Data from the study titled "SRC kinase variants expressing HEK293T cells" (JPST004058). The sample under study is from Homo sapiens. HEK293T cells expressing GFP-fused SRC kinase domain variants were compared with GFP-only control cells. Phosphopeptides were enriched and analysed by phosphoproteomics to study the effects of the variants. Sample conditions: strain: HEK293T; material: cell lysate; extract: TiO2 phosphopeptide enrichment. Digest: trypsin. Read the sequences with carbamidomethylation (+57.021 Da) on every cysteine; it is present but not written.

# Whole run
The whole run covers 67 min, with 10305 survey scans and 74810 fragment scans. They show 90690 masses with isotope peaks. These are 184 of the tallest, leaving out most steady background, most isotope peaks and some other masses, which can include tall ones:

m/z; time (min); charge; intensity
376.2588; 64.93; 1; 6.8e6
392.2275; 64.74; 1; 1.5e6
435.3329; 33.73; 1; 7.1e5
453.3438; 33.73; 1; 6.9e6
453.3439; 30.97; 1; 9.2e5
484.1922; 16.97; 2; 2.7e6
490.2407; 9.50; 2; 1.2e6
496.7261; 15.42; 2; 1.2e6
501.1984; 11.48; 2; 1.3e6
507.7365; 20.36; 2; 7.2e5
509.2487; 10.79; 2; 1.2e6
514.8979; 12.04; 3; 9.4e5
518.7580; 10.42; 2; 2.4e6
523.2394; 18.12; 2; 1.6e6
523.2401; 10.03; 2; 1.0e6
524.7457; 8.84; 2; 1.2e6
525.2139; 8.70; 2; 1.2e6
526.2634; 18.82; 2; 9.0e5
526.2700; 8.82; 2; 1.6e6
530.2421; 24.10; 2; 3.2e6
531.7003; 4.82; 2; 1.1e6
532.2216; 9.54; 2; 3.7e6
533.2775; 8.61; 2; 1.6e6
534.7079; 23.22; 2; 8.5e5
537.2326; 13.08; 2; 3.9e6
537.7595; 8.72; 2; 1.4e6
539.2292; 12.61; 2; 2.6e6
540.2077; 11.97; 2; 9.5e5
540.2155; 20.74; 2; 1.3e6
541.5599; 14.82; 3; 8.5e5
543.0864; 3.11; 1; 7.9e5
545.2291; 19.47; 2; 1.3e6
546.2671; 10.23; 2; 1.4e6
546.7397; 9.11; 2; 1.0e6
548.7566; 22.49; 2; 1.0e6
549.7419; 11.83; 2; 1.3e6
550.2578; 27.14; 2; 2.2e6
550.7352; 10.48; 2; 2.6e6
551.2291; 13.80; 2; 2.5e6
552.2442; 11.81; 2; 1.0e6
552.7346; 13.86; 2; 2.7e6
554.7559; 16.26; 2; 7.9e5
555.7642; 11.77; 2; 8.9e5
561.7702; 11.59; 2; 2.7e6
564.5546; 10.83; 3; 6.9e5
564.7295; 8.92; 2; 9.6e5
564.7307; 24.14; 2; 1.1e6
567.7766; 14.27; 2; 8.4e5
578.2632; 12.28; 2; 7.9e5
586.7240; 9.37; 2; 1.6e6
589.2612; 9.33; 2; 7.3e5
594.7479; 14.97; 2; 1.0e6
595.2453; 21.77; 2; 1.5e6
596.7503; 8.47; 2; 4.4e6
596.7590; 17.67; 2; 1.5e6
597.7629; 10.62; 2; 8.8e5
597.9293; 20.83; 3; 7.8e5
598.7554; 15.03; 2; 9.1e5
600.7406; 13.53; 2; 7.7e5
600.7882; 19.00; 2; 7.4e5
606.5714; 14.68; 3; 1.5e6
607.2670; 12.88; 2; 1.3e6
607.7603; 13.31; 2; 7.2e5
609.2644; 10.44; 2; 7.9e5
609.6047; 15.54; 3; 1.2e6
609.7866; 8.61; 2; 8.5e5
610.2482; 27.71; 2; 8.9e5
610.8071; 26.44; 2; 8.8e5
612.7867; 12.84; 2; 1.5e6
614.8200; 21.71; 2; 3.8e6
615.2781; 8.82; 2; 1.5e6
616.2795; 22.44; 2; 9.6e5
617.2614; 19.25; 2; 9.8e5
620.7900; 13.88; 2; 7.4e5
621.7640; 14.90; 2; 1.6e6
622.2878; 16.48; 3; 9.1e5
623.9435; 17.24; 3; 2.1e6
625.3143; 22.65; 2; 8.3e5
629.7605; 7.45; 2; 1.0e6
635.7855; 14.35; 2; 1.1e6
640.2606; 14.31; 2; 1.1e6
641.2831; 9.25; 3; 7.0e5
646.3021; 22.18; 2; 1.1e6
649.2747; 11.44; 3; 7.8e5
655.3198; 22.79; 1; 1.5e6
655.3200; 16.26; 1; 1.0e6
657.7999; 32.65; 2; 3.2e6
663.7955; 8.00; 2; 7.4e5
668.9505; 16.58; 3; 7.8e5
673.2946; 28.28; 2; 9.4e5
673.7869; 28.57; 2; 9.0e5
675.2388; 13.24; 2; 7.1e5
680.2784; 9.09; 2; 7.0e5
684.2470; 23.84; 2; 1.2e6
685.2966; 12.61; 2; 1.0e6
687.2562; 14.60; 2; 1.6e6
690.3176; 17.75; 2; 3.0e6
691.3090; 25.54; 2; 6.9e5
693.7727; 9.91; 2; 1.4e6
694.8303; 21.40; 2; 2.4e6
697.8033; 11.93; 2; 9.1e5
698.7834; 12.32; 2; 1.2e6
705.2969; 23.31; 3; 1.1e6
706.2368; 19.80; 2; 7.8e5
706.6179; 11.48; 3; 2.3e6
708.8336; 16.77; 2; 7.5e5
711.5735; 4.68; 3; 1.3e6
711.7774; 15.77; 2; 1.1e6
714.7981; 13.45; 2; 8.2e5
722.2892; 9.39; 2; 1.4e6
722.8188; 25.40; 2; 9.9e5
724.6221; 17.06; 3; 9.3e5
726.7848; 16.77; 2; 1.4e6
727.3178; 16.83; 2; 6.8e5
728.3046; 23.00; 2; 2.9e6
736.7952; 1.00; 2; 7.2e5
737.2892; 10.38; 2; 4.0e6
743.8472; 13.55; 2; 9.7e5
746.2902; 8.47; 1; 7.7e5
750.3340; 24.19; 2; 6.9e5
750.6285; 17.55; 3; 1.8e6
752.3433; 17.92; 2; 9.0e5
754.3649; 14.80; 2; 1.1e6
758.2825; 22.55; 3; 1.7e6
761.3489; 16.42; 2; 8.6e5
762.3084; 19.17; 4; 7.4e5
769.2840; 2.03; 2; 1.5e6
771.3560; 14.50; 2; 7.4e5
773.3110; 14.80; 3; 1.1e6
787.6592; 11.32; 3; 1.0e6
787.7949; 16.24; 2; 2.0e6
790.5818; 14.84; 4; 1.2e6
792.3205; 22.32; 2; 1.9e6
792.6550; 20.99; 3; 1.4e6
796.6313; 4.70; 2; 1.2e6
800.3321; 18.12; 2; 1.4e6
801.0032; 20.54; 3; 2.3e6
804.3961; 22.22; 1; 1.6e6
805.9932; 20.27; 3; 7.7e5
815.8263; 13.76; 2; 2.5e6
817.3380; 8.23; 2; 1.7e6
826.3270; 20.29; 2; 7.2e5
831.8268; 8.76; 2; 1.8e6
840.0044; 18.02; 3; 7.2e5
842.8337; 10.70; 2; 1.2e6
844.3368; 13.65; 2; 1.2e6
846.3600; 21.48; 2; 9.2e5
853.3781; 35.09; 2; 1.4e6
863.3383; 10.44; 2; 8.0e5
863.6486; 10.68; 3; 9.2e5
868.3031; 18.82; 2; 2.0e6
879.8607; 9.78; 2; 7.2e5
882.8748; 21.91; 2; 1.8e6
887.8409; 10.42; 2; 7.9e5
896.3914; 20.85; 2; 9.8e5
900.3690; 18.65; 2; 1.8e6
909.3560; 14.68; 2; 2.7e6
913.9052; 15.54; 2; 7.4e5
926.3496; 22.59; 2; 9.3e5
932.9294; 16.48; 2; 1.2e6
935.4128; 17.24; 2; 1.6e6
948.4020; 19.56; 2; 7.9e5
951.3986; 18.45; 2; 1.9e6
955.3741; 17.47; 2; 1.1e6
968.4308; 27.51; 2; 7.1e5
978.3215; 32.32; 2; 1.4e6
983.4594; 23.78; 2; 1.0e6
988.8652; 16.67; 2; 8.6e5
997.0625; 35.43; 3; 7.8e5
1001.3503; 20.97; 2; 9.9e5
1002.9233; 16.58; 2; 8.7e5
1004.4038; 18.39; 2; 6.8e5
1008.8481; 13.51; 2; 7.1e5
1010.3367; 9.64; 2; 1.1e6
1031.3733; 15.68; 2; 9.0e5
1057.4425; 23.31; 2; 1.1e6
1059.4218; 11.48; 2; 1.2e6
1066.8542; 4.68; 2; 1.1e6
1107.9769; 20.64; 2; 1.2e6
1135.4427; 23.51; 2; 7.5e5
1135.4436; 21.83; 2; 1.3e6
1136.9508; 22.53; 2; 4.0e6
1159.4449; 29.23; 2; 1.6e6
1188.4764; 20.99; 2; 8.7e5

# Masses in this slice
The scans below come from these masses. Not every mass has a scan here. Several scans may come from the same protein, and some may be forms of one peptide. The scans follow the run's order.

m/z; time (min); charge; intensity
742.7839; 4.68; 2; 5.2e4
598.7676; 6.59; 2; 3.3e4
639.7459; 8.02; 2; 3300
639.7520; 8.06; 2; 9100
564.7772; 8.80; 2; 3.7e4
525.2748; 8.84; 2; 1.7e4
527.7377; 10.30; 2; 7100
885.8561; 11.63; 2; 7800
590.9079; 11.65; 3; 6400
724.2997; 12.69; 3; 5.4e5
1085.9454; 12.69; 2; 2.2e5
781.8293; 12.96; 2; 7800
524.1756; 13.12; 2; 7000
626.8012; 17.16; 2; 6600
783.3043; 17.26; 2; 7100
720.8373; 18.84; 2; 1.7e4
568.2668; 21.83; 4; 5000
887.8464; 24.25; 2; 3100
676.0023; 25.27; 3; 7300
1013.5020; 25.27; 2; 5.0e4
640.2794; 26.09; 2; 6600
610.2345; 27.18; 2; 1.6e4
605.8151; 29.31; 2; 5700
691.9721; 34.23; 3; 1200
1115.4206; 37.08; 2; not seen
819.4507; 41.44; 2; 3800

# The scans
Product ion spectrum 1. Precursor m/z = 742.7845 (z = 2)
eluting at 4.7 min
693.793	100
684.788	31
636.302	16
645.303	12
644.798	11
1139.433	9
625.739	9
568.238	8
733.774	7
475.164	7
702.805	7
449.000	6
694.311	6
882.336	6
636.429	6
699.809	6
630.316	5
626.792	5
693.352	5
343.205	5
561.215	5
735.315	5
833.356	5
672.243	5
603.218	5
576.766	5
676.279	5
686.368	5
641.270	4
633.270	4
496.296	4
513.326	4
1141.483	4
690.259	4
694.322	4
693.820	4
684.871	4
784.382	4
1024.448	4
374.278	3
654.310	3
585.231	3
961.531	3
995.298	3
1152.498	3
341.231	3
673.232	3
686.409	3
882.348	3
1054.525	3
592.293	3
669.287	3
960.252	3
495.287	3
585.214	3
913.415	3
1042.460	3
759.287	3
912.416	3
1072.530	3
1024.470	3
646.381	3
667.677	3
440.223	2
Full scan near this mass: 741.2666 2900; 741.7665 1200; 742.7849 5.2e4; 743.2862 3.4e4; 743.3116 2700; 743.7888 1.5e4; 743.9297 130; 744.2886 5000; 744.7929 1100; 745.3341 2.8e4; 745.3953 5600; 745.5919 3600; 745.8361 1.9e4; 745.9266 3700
Proposed sequence: SEEEQSSS[Phospho]S[Phospho]VKK
Estimated confidence: 0.30
Could also be: SEEEQSS[Phospho]SS[Phospho]VKK [0.30]; SEEEQSS[Phospho]S[Phospho]SVKK [0.20]; none of these [0.20]
Identified fragments for the first candidate: 374.278 is y(3), 475.164 is b(4), 561.215 is y(9)-H2O++, 585.214 is b(5)-H2O, 603.218 is b(5), 625.739 is y(10)-H2O++, 672.243 is b(6)-H2O, 673.232 is b(6)-NH3, 690.259 is b(6), 693.793 is parent-H3PO4++, 733.774 is parent-H2O++, 759.287 is b(7)-H2O, 882.336 is y(7), 912.416 is y(8)-H3PO4, 913.415 is y(8)-H3PO4 isotope, 1139.433 is y(9)

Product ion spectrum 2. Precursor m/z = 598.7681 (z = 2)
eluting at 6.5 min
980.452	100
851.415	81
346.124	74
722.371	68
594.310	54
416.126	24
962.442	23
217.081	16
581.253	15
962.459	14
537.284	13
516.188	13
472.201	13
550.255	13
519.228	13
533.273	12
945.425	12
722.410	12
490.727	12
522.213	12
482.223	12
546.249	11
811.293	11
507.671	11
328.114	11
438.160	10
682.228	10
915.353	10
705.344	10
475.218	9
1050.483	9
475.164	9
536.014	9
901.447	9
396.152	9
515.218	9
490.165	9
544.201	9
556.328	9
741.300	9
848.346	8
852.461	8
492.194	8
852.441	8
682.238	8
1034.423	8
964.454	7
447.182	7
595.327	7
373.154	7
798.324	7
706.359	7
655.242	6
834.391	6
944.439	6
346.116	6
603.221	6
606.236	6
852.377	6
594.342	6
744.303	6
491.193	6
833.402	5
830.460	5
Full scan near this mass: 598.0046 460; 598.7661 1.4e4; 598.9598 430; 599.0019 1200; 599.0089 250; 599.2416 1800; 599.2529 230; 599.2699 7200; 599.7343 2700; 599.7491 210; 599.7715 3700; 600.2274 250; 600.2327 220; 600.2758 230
Proposed sequence: SEEEQSSSSVK
Estimated confidence: 0.90
Identified fragments: 217.081 is b(2), 328.114 is b(3)-H2O, 346.124 is b(3), 475.164 is b(4), 482.223 is y(9)-NH3++, 490.727 is y(9)++, 546.249 is y(10)-H2O++, 594.310 is y(6), 603.221 is b(5), 705.344 is y(7)-NH3, 722.371 is y(7), 833.402 is y(8)-H2O, 834.391 is y(8)-NH3, 851.415 is y(8), 962.442 is y(9)-H2O, 980.452 is y(9)

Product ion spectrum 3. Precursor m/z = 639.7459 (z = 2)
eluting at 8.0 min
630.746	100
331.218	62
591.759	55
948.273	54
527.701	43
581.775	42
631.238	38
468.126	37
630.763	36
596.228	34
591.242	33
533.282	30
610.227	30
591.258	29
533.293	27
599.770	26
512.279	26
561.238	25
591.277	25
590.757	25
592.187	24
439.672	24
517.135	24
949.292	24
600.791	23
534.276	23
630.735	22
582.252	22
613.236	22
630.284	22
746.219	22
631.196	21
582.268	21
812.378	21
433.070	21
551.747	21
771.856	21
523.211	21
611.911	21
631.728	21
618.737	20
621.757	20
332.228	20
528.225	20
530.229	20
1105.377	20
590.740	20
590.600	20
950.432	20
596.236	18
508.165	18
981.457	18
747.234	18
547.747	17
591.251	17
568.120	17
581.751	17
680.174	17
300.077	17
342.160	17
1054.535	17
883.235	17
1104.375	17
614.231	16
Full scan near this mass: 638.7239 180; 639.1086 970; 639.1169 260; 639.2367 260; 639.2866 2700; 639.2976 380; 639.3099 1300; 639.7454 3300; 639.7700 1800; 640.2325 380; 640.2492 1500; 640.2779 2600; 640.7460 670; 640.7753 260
Proposed sequence: SHY[Phospho]YDSDRR
Estimated confidence: 0.80
Could also be: SHYY[Phospho]DSDRR [0.05]
Identified fragments for the first candidate: 331.218 is y(2), 468.126 is b(3), 527.701 is y(7)++, 533.282 is y(4), 590.757 is parent-H3PO4++, 591.258 is parent-H3PO4++ isotope, 596.236 is y(8)++, 630.284 is y(5)-H2O, 630.746 is parent-H2O++, 631.196 is b(4), 631.238 is parent-NH3++, 746.219 is b(5), 948.273 is b(7), 1104.375 is b(8), 1105.377 is b(8) isotope

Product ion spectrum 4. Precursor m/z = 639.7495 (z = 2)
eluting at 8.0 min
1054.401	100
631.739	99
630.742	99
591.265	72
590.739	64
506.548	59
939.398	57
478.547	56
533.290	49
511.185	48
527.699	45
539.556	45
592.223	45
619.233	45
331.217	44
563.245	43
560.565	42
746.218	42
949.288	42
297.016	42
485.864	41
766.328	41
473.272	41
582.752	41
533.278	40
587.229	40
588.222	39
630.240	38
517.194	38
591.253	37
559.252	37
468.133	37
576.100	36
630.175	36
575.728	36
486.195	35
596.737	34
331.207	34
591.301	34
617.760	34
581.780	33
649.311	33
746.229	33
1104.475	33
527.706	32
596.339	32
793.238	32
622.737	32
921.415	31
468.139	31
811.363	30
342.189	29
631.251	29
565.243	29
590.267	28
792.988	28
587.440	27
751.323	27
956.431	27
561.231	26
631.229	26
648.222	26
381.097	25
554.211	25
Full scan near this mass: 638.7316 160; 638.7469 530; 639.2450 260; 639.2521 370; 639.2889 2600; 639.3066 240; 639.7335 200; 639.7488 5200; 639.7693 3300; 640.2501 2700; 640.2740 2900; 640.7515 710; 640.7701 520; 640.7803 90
Proposed sequence: SHY[Phospho]YDSDRR
Estimated confidence: 0.90
Could also be: SHYY[Phospho]DSDRR [0.10]
Identified fragments for the first candidate: 331.217 is y(2), 468.133 is b(3), 527.706 is y(7)++, 533.278 is y(4), 587.229 is y(8)-H2O++, 630.742 is parent-H2O++, 631.229 is parent-NH3++, 746.218 is b(5), 811.363 is y(6), 1054.401 is y(7)

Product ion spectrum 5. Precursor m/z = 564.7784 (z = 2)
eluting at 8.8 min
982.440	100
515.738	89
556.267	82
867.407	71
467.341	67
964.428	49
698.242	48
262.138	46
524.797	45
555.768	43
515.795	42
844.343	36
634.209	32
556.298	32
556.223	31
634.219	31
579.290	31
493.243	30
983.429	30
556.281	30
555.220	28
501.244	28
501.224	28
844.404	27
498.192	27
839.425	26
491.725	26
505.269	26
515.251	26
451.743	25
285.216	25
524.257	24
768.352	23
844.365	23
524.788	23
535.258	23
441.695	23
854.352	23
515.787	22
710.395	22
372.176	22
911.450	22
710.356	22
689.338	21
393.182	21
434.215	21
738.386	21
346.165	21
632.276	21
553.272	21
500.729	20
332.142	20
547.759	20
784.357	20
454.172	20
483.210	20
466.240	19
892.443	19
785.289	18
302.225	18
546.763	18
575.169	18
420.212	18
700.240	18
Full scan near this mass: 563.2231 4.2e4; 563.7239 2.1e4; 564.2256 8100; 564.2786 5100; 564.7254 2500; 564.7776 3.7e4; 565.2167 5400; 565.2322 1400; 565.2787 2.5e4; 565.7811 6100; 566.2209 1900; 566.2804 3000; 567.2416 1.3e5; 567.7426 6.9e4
Proposed sequence: KRPIY[Phospho]EDK
Estimated confidence: 0.95
Identified fragments: 262.138 is y(2), 434.215 is b(6)++, 454.172 is PIY[Phospho] internal, 483.210 is b(7)-NH3++, 491.725 is b(7)++, 500.729 is y(7)++, 515.787 is parent-H3PO4++, 555.768 is parent-H2O++, 556.267 is parent-NH3++, 634.209 is y(4), 698.242 is PIY[Phospho]ED internal, 844.343 is y(6), 867.407 is b(6), 964.428 is b(7)-H2O, 982.440 is b(7), 983.429 is y(7)-NH3

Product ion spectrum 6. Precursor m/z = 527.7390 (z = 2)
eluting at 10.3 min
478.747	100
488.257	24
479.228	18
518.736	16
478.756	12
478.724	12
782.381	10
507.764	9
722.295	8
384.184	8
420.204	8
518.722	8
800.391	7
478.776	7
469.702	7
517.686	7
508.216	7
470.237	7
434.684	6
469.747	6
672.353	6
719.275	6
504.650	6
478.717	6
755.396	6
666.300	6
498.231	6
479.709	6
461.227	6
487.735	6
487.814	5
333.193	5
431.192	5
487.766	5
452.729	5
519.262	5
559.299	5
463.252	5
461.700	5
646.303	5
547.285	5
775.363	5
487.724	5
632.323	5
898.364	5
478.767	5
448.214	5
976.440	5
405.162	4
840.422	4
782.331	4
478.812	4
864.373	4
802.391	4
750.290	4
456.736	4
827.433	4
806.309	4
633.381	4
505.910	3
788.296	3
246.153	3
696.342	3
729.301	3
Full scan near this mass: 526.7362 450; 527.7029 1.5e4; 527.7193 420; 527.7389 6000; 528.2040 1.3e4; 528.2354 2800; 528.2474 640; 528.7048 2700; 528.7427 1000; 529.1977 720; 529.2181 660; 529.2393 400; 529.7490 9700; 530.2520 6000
Proposed sequence: RSPS[Phospho]VDSAR
Estimated confidence: 0.55
Could also be: RS[Phospho]PSVDSAR [0.45]
Identified fragments for the first candidate: 246.153 is y(2), 333.193 is y(3), 405.162 is b(7)++, 431.192 is y(4)-NH3, 448.214 is y(4), 478.747 is parent-H3PO4++, 518.736 is parent-H2O++, 547.285 is y(5), 722.295 is b(6), 782.381 is b(8)-H3PO4, 800.391 is y(8)-H3PO4, 898.364 is y(8)

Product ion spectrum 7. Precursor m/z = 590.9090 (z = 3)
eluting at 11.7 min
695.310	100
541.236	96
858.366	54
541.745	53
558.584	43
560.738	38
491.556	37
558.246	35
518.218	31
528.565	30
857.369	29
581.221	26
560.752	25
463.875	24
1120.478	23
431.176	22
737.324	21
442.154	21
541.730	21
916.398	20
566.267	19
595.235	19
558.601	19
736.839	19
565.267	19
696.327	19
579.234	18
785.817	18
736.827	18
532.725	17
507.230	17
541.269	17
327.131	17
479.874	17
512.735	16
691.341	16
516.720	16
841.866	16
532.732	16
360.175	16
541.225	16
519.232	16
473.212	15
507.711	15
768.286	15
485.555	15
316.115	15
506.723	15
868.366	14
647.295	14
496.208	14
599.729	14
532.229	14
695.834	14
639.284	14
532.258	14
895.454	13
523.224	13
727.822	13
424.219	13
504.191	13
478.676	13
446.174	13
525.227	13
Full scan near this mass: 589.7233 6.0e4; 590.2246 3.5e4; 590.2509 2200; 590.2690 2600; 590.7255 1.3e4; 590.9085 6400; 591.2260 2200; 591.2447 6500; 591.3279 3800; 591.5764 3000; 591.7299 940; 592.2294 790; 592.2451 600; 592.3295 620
Proposed sequence: AET[Phospho]PTAAEDDNEGDKK
Estimated confidence: 0.90
Identified fragments: 463.875 is y(13)+++, 525.227 is y(9)++, 558.246 is parent-H3PO4+++, 558.584 is parent-H3PO4+++ isotope, 560.738 is y(10)++, 695.310 is y(13)++, 736.827 is y(14)-H3PO4++, 737.324 is y(14)-H3PO4++ isotope, 785.817 is y(14)++, 868.366 is b(9)-H3PO4, 1120.478 is y(10)

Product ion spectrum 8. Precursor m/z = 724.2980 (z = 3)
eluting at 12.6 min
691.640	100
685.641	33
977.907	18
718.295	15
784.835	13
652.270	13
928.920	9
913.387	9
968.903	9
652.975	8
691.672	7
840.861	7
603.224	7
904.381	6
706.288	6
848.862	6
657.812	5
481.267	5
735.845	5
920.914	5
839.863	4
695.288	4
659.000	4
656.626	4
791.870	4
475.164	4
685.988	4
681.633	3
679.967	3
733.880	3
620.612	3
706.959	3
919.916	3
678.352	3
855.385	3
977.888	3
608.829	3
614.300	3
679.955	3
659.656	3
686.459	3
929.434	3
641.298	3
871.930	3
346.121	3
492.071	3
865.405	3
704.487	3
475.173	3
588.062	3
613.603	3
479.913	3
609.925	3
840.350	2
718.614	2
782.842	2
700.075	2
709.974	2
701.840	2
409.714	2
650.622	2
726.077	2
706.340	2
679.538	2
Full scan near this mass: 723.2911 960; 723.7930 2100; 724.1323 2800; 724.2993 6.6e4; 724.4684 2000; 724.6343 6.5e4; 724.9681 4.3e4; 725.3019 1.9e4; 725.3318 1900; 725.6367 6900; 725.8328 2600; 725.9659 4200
Proposed sequence: SEEEQS[Phospho]SSS[Phospho]VKKDETNVK
Estimated confidence: 0.35
Could also be: SEEEQSS[Phospho]SS[Phospho]VKKDETNVK [0.35]; SEEEQSS[Phospho]S[Phospho]SVKKDETNVK [0.05]; SEEEQS[Phospho]SS[Phospho]SVKKDETNVK [0.05]; none of these [0.20]
Identified fragments for the first candidate: 346.121 is b(3), 475.164 is b(4), 481.267 is y(8)++, 603.224 is b(5), 608.829 is y(11)-H3PO4++, 614.300 is y(10)++, 652.270 is y(16)+++, 657.812 is y(11)++, 691.640 is parent-H3PO4+++, 695.288 is y(17)+++, 718.295 is parent-H2O+++, 718.614 is parent-NH3+++, 735.845 is y(13)-H3PO4++, 784.835 is y(13)++, 839.863 is y(14)-H2O++, 840.350 is y(14)-NH3++, 848.862 is y(14)++, 904.381 is y(15)-H2O++, 913.387 is y(15)++, 928.920 is y(16)-H3PO4++, 968.903 is y(16)-H2O++, 977.907 is y(16)++

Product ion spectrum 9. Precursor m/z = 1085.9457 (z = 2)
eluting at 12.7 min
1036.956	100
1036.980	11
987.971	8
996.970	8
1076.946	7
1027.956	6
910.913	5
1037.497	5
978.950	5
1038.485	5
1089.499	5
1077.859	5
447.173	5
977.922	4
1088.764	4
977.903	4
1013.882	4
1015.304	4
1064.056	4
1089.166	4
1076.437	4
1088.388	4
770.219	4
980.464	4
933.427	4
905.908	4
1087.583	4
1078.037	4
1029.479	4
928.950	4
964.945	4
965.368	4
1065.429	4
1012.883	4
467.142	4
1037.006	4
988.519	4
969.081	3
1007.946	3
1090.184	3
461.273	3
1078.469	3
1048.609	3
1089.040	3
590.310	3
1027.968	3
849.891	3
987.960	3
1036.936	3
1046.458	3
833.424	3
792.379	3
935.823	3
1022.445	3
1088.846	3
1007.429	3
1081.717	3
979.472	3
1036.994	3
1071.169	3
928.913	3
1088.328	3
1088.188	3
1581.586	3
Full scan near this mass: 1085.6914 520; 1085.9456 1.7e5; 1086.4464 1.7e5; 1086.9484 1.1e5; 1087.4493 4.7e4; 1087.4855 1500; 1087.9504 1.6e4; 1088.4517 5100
Proposed sequence: SEEEQS[Phospho]SSS[Phospho]VKKDETNVK
Estimated confidence: 0.40
Could also be: SEEEQS[Phospho]SS[Phospho]SVKKDETNVK [0.20]; SEEEQS[Phospho]S[Phospho]SSVKKDETNVK [0.10]; SEEEQSSS[Phospho]S[Phospho]VKKDETNVK [0.05]; none of these [0.25]
Identified fragments for the first candidate: 461.273 is y(4), 590.310 is y(5), 770.219 is b(6), 833.424 is y(7), 928.913 is y(16)-H3PO4++, 977.903 is y(16)++, 1012.883 is b(17)++, 1036.956 is parent-H3PO4++, 1076.946 is parent-H2O++, 1581.586 is b(13)

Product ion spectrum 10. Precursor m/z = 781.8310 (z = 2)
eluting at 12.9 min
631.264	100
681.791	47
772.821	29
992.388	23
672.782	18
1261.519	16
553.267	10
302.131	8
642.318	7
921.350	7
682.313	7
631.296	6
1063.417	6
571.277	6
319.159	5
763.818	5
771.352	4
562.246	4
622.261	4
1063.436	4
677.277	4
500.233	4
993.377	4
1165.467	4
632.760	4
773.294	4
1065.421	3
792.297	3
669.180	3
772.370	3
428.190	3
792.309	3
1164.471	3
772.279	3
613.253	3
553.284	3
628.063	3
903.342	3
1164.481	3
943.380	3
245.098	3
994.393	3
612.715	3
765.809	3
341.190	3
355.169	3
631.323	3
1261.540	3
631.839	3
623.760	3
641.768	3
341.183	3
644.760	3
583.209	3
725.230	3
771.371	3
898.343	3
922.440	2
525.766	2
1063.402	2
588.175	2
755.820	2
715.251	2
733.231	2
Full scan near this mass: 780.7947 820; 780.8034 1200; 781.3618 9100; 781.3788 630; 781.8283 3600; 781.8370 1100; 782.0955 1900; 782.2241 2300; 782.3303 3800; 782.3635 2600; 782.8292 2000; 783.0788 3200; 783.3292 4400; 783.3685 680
Proposed sequence: AETPTAAEDDNEGDK
Estimated confidence: 0.99
Identified fragments: 302.131 is b(3), 319.159 is y(3), 341.183 is PTAA internal, 500.233 is b(5), 553.267 is b(6)-H2O, 562.246 is y(5), 571.277 is b(6), 622.261 is y(12)-H2O++, 631.264 is y(12)++, 642.318 is b(7), 672.782 is y(13)-H2O++, 677.277 is y(6), 681.791 is y(13)++, 771.352 is b(8), 772.821 is parent-H2O++, 792.297 is y(7), 903.342 is y(8)-H2O, 921.350 is y(8), 992.388 is y(9), 1063.417 is y(10), 1164.471 is y(11), 1165.467 is y(11) isotope, 1261.519 is y(12)

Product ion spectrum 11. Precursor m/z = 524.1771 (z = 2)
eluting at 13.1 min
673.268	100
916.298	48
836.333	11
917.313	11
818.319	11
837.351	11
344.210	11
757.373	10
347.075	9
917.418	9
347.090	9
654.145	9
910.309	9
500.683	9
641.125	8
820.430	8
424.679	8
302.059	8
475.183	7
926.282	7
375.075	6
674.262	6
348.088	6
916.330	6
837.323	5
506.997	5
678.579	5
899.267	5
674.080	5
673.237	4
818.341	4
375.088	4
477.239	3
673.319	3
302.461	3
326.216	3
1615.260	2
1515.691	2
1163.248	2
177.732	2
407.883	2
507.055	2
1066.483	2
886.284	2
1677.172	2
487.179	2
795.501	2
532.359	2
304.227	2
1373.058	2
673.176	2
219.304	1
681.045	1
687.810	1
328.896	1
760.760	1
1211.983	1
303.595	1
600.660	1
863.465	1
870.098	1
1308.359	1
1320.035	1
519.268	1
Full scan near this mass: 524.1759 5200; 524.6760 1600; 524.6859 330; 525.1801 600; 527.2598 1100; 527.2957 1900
Proposed sequence: MY[Phospho]SY[Phospho]PAR
Estimated confidence: 0.40
Could also be: MY[Phospho]S[Phospho]YPAR [0.05]; none of these [0.55]
Identified fragments for the first candidate: 375.075 is b(2), 475.183 is parent-H3PO4++, 673.268 is y(5), 899.267 is y(6)-NH3, 916.298 is y(6)

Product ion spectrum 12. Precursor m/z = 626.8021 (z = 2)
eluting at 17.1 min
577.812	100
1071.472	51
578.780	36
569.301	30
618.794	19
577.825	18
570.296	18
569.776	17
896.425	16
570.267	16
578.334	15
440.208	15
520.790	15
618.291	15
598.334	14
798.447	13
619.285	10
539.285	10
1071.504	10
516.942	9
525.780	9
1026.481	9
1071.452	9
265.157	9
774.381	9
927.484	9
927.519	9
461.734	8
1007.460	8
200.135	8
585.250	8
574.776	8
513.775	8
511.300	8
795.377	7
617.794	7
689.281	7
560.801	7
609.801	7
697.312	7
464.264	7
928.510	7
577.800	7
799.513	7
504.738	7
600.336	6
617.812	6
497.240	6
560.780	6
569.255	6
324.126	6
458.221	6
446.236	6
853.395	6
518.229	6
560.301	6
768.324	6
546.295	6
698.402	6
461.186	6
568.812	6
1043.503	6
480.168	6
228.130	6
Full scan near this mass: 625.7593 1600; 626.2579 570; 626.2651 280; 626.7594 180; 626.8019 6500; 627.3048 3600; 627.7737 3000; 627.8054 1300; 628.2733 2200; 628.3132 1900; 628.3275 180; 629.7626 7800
Proposed sequence: NLETVS[Phospho]PERK
Estimated confidence: 0.99
Identified fragments: 228.130 is b(2), 440.208 is b(4)-H2O, 458.221 is b(4), 511.300 is y(4)-H2O, 520.790 is y(9)-H3PO4++, 539.285 is b(5)-H2O, 560.780 is y(9)-H2O++, 569.776 is y(9)++, 577.812 is parent-H3PO4++, 598.334 is y(5)-H3PO4, 617.794 is parent-H2O++, 618.291 is parent-NH3++, 618.794 is parent-NH3++ isotope, 795.377 is y(6), 798.447 is y(7)-H3PO4, 896.425 is y(7), 927.484 is y(8)-H3PO4, 1007.460 is y(8)-H2O

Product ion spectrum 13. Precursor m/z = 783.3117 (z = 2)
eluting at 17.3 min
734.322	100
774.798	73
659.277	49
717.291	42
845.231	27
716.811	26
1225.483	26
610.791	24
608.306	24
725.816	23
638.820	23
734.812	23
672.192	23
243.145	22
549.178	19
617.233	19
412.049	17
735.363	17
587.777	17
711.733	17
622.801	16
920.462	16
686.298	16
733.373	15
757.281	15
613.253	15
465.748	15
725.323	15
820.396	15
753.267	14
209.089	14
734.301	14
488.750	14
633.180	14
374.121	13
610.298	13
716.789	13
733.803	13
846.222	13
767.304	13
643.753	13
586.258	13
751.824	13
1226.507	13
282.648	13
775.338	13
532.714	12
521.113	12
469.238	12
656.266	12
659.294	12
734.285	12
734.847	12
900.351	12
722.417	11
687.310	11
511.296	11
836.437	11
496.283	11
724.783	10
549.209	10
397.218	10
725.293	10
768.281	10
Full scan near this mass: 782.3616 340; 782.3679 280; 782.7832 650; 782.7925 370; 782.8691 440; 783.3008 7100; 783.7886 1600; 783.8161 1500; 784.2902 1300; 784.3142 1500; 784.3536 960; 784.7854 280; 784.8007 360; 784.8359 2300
Proposed sequence: NKPGPNIES[Phospho]GNEDD
Estimated confidence: 0.99
Identified fragments: 243.145 is b(2), 397.218 is b(4), 488.750 is b(10)-H3PO4++, 549.178 is y(5), 608.306 is b(6), 659.277 is b(12)++, 716.789 is b(13)++, 717.291 is y(13)-H2O++, 734.322 is parent-H3PO4++, 774.798 is parent-NH3++, 1225.483 is y(12)-H3PO4

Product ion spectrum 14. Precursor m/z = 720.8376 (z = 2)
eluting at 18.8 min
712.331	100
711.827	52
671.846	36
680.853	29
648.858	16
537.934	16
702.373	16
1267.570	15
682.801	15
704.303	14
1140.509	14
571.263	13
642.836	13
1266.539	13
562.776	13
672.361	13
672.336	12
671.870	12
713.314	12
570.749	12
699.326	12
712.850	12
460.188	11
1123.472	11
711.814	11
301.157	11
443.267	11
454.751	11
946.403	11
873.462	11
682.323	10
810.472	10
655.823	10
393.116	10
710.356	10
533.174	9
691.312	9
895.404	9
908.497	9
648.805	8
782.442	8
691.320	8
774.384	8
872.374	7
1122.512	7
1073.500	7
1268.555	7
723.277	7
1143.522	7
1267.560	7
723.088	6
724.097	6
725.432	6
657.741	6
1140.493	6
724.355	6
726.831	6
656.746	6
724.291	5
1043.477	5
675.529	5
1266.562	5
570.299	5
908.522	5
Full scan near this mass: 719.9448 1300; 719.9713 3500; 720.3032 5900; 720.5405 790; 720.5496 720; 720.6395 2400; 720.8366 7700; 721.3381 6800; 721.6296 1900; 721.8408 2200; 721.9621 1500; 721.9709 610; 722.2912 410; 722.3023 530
Proposed sequence: SGRPPGTGVVY[Phospho]DR
Estimated confidence: 0.99
Identified fragments: 301.157 is b(3), 454.751 is b(10)++, 533.174 is y(3), 570.749 is y(10)++, 648.805 is y(11)++, 671.846 is parent-H3PO4++, 710.356 is b(8), 711.827 is parent-H2O++, 712.331 is parent-NH3++, 908.497 is b(10), 946.403 is y(8), 1122.512 is y(10)-H2O, 1123.472 is y(10)-NH3, 1140.509 is y(10), 1266.562 is b(12), 1267.560 is b(12) isotope, 1268.555 is b(12) 2nd isotope

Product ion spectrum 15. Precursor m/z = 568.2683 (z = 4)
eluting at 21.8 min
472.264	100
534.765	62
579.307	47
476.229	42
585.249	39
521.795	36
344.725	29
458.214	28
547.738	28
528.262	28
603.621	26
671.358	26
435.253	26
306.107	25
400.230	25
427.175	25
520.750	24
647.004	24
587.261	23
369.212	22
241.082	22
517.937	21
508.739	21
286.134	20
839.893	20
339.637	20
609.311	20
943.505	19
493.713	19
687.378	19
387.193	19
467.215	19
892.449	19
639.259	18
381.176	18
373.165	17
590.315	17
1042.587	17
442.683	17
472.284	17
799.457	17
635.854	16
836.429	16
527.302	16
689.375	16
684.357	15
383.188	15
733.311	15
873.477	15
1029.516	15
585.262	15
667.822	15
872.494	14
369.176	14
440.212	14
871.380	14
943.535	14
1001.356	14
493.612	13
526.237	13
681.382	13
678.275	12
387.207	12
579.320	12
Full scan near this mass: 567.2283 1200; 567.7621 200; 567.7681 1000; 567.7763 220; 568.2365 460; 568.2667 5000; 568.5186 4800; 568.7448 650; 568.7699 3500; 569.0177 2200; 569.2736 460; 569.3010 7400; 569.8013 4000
Proposed sequence: ES[Phospho]KEEETSIDVAGKPNEVTK
Estimated confidence: 0.45
Could also be: ESKEEET[Phospho]SIDVAGKPNEVTK [0.25]; ESKEEETS[Phospho]IDVAGKPNEVTK [0.20]
Identified fragments for the first candidate: 440.212 is PNEV internal, 472.264 is y(9)++, 521.795 is y(10)++, 579.307 is y(11)++, 585.249 is b(5)-H3PO4, 590.315 is y(5), 635.854 is y(12)++, 687.378 is y(6), 872.494 is y(8), 943.535 is y(9), 1042.587 is y(10)

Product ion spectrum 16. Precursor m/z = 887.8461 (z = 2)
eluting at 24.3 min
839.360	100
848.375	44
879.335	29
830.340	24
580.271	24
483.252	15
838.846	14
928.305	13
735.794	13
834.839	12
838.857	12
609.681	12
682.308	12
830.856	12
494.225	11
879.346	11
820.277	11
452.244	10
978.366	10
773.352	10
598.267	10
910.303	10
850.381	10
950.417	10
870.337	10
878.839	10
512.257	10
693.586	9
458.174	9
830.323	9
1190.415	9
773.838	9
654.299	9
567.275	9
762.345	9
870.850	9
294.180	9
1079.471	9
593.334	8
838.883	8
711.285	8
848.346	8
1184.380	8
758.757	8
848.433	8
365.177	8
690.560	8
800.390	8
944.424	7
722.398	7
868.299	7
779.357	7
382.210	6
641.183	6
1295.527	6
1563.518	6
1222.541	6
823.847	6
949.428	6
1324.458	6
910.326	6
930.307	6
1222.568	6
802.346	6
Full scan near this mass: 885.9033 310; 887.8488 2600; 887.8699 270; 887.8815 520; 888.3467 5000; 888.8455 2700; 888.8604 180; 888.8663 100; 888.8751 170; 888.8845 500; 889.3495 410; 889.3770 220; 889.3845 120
Proposed sequence: GPNIES[Phospho]GNEDDDASFK
Estimated confidence: 0.90
Identified fragments: 294.180 is y(2), 365.177 is b(4)-NH3, 382.210 is b(4), 452.244 is y(4), 494.225 is b(5)-NH3, 567.275 is y(5), 580.271 is b(6)-H3PO4, 682.308 is y(6), 838.857 is parent-H3PO4++, 878.839 is parent-H2O++, 879.335 is parent-NH3++, 879.346 is parent-H2O++ isotope, 978.366 is b(9), 1190.415 is b(11)-H2O, 1295.527 is y(12)-H3PO4

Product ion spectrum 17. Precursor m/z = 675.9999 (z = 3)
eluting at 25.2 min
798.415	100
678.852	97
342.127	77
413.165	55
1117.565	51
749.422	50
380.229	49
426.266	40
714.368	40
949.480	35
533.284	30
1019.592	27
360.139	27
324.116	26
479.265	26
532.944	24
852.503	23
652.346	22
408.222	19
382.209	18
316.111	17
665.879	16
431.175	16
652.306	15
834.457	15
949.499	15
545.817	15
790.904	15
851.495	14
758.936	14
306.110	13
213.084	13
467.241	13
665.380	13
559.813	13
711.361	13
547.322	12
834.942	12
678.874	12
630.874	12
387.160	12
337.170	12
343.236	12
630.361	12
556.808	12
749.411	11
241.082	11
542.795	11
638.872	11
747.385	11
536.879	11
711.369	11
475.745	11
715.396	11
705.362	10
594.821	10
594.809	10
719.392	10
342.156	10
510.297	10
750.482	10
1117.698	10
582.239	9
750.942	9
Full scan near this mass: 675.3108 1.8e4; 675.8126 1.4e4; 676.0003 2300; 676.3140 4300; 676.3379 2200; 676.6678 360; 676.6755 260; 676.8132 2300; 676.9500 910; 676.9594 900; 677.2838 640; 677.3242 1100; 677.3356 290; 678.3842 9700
Proposed sequence: [Acetyl]-SETAPAAPAAPAPAEKT[Phospho]PVK
Estimated confidence: 0.99
Identified fragments: 241.082 is b(2)-H2O, 342.127 is b(3)-H2O, 343.236 is y(3), 360.139 is b(3), 408.222 is PAAPA internal, 413.165 is b(4)-H2O, 426.266 is y(4)-H3PO4, 431.175 is b(4), 479.265 is PAAPAA internal, 510.297 is y(10)-H3PO4++, 545.817 is y(11)-H3PO4++, 594.809 is y(11)++, 652.306 is b(7)-H2O, 652.346 is y(5), 665.380 is y(14)-H3PO4++, 665.879 is y(14)-H3PO4++ isotope, 678.852 is y(13)++, 705.362 is y(14)-H2O++, 714.368 is y(14)++, 749.422 is y(16)-H3PO4++, 798.415 is y(16)++, 851.495 is y(8)-H3PO4, 949.480 is y(8), 1019.592 is y(10)-H3PO4, 1117.565 is y(10)

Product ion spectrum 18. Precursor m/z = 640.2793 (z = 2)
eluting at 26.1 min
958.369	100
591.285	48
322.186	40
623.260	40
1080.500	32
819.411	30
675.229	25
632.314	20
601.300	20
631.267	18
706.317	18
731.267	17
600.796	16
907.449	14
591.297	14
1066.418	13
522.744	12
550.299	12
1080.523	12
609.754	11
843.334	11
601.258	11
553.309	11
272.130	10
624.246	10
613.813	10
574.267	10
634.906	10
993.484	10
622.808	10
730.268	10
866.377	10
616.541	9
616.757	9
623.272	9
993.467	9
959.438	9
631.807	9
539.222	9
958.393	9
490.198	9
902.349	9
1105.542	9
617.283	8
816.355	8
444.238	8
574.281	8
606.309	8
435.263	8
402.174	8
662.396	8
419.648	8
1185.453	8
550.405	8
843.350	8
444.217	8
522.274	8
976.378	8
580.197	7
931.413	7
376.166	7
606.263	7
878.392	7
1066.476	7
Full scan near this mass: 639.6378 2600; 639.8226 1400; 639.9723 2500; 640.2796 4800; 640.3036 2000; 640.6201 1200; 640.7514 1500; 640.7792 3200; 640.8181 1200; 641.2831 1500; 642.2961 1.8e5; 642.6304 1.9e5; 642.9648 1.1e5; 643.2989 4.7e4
Proposed sequence: GRGTY[Phospho]DLDFR
Estimated confidence: 0.90
Identified fragments: 322.186 is y(2), 550.299 is y(4), 591.285 is parent-H3PO4++, 631.267 is parent-H2O++, 730.268 is b(6), 843.334 is b(7), 958.369 is b(8), 1066.418 is y(8)

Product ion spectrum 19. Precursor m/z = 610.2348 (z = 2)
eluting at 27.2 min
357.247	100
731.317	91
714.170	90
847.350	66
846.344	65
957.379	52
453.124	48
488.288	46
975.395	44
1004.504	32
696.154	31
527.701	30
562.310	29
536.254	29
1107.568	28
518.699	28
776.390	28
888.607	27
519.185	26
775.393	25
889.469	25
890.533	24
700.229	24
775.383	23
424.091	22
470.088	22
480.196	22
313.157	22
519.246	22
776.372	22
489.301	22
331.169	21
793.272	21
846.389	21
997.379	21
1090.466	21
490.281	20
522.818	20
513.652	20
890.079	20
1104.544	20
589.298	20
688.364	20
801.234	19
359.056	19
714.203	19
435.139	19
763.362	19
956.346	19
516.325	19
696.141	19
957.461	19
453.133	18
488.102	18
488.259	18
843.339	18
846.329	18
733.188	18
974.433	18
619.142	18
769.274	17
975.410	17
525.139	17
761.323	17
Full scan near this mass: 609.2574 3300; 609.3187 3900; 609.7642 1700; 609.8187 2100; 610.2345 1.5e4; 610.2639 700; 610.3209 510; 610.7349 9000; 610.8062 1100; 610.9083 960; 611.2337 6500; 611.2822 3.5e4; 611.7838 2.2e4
Proposed sequence: EDEDY[Phospho]MPIK
Estimated confidence: 0.99
Identified fragments: 357.247 is y(3), 488.102 is EDY[Phospho] internal, 488.288 is y(4), 619.142 is EDY[Phospho]M internal, 731.317 is y(5), 846.344 is y(6), 847.350 is y(6) isotope, 957.379 is y(7)-H2O

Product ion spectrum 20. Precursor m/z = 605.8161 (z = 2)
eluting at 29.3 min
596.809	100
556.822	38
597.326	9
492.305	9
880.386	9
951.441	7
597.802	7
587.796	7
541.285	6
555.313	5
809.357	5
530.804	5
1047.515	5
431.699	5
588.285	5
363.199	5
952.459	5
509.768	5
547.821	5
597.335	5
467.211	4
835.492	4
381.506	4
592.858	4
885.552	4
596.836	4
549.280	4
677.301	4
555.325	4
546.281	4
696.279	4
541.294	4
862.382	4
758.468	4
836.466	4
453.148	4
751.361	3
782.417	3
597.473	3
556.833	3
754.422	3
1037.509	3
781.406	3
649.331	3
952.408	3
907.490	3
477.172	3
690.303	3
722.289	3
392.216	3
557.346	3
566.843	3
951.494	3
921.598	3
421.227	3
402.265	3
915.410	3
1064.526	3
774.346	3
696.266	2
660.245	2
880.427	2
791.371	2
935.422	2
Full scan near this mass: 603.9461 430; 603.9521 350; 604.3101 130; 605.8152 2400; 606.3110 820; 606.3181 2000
Proposed sequence: ERS[Phospho]GVSLAALK
Estimated confidence: 0.95
Identified fragments: 402.265 is y(4), 431.699 is b(8)-H2O++, 453.148 is b(3), 467.211 is b(9)-H2O++, 492.305 is y(10)-H3PO4++, 541.294 is y(10)++, 556.822 is parent-H3PO4++, 596.809 is parent-H2O++, 696.266 is b(6), 758.468 is y(8), 782.417 is b(8)-H3PO4, 809.357 is b(7), 862.382 is b(8)-H2O, 880.386 is b(8), 951.441 is b(9), 1064.526 is b(10)

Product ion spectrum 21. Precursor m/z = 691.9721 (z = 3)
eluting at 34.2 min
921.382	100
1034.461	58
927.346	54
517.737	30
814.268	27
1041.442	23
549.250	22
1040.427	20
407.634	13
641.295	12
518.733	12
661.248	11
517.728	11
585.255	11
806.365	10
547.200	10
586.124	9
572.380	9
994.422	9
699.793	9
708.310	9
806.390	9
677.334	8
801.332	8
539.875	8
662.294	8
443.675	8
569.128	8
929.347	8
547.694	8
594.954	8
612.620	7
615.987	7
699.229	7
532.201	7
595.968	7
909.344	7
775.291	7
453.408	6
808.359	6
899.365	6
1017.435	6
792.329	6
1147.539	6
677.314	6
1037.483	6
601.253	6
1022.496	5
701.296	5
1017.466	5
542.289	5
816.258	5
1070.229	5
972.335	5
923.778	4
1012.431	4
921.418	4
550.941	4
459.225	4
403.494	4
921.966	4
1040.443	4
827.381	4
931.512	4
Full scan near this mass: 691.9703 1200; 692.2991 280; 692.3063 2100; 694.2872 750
Proposed sequence: [Gln->pyro-Glu]-QDTKY[Phospho]DLILDEQAEDSK
Estimated confidence: 0.98
Identified fragments: 407.634 is b(6)++, 517.737 is y(9)++, 549.250 is y(5), 677.314 is y(6), 699.229 is b(5), 801.332 is y(13)-NH3++, 806.365 is y(7), 814.268 is b(6), 909.344 is b(7)-H2O, 921.382 is y(8), 927.346 is b(7), 1012.431 is a(8), 1017.435 is y(9)-NH3, 1034.461 is y(9), 1040.427 is b(8), 1147.539 is y(10)

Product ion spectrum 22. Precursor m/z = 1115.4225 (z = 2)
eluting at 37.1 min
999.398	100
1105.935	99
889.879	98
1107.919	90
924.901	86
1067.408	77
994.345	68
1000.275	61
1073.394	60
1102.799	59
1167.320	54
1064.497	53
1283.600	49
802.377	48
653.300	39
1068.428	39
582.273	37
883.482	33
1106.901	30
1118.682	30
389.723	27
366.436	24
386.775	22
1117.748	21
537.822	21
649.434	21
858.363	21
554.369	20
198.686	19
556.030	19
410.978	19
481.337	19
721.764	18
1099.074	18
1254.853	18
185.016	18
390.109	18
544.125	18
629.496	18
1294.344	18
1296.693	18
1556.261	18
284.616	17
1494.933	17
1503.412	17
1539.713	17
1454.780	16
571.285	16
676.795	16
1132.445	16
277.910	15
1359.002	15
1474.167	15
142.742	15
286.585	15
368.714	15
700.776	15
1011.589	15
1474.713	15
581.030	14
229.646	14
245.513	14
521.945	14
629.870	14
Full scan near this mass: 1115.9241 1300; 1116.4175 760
Proposed sequence: no confident match

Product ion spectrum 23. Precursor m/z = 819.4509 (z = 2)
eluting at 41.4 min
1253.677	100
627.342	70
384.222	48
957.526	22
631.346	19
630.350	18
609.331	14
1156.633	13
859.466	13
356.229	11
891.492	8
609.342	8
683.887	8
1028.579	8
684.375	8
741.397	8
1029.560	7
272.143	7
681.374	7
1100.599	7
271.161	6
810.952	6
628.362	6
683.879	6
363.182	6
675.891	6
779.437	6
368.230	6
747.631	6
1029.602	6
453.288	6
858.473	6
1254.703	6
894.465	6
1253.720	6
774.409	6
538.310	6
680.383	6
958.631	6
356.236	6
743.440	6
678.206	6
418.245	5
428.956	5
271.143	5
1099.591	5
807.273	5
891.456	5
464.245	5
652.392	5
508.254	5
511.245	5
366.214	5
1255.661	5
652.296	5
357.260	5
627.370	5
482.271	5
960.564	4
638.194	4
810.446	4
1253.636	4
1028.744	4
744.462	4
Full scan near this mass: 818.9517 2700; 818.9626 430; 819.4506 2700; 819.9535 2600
Proposed sequence: GVNLPGAAVDLPAVSEK with an M+1 precursor
Estimated confidence: 0.90
Identified fragments: 271.143 is b(3), 356.229 is a(4), 363.182 is y(3), 366.214 is b(4)-H2O, 384.222 is b(4), 464.245 is b(5)-NH3, 609.331 is b(7), 627.342 is y(13)++, 630.350 is y(6), 680.383 is b(8), 683.879 is y(14)++, 684.375 is y(14)++ isotope, 743.440 is y(7), 779.437 is b(9), 810.446 is parent-NH3++, 810.952 is parent-NH3++ isotope, 858.473 is y(8), 894.465 is b(10), 957.526 is y(9), 1028.579 is y(10), 1099.591 is y(11), 1100.599 is y(11) isotope, 1156.633 is y(12), 1253.677 is y(13)

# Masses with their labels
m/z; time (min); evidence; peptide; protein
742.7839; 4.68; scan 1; SEEEQSSS[Phospho]S[Phospho]VKK (only a guess); HNRNPC, if the peptide is right
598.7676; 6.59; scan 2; SEEEQSSSSVK; HNRNPC
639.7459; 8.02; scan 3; SHY[Phospho]YDSDRR (site uncertain); SETD2
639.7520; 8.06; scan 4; SHY[Phospho]YDSDRR (site uncertain); SETD2
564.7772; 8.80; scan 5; KRPIY[Phospho]EDK; EIF5B
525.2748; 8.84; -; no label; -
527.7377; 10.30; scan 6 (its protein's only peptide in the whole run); RSPS[Phospho]VDSAR (site uncertain); ARVCF (rests on one peptide)
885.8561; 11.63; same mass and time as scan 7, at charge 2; AET[Phospho]PTAAEDDNEGDKK; EIF5B
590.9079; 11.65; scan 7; AET[Phospho]PTAAEDDNEGDKK; EIF5B
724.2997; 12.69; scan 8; SEEEQS[Phospho]SSS[Phospho]VKKDETNVK (only a guess); HNRNPC, if the peptide is right
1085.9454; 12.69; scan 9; SEEEQS[Phospho]SSS[Phospho]VKKDETNVK (only a guess); HNRNPC, if the peptide is right
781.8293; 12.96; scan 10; AETPTAAEDDNEGDK; EIF5B
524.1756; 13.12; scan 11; MY[Phospho]SY[Phospho]PAR (only a guess); HNRNPC, if the peptide is right
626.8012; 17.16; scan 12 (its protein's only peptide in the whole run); NLETVS[Phospho]PERK; MDM1 (rests on one peptide)
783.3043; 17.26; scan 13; NKPGPNIES[Phospho]GNEDD; EIF5B
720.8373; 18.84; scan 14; SGRPPGTGVVY[Phospho]DR; SETD2
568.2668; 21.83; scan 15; ES[Phospho]KEEETSIDVAGKPNEVTK (site uncertain); SLC16A1
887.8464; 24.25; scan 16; GPNIES[Phospho]GNEDDDASFK; EIF5B
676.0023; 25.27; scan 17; [Acetyl]-SETAPAAPAAPAPAEKT[Phospho]PVK; H1-4
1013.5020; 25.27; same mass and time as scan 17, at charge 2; [Acetyl]-SETAPAAPAAPAPAEKT[Phospho]PVK; H1-4
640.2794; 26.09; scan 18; GRGTY[Phospho]DLDFR; RBM6
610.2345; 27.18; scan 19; EDEDY[Phospho]MPIK; PPIL4
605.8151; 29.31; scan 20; ERS[Phospho]GVSLAALK; H1-4 (or a close relative)
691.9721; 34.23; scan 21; [Gln->pyro-Glu]-QDTKY[Phospho]DLILDEQAEDSK; PPIL4
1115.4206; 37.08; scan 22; no label; -
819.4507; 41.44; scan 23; GVNLPGAAVDLPAVSEK with an M+1 precursor; PKM

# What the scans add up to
- Scans 3, 4 and 14: 2 peptides of Histone-lysine N-methyltransferase SETD2 (SETD2, Q9BYW2). These scans cover residues 425-433 and 1310-1322 of its 2564 residues.
- Scans 5, 7, 10, 13 and 16: 5 peptides of Eukaryotic translation initiation factor 5B (EIF5B, O60841). These scans cover residues 206-224, 299-314 and 442-449 of its 1220 residues.
- Scans 17 and 20: 2 peptides of Histone H1.4 (H1-4, P10412). These scans cover residues 2-21 and 53-63 of its 219 residues. 1 of the peptides could also come from a close relative.
- Scans 19 and 21: 2 peptides of Peptidyl-prolyl cis-trans isomerase-like 4 (PPIL4, Q8WUA2). These scans cover residues 359-375 and 397-405 of its 492 residues.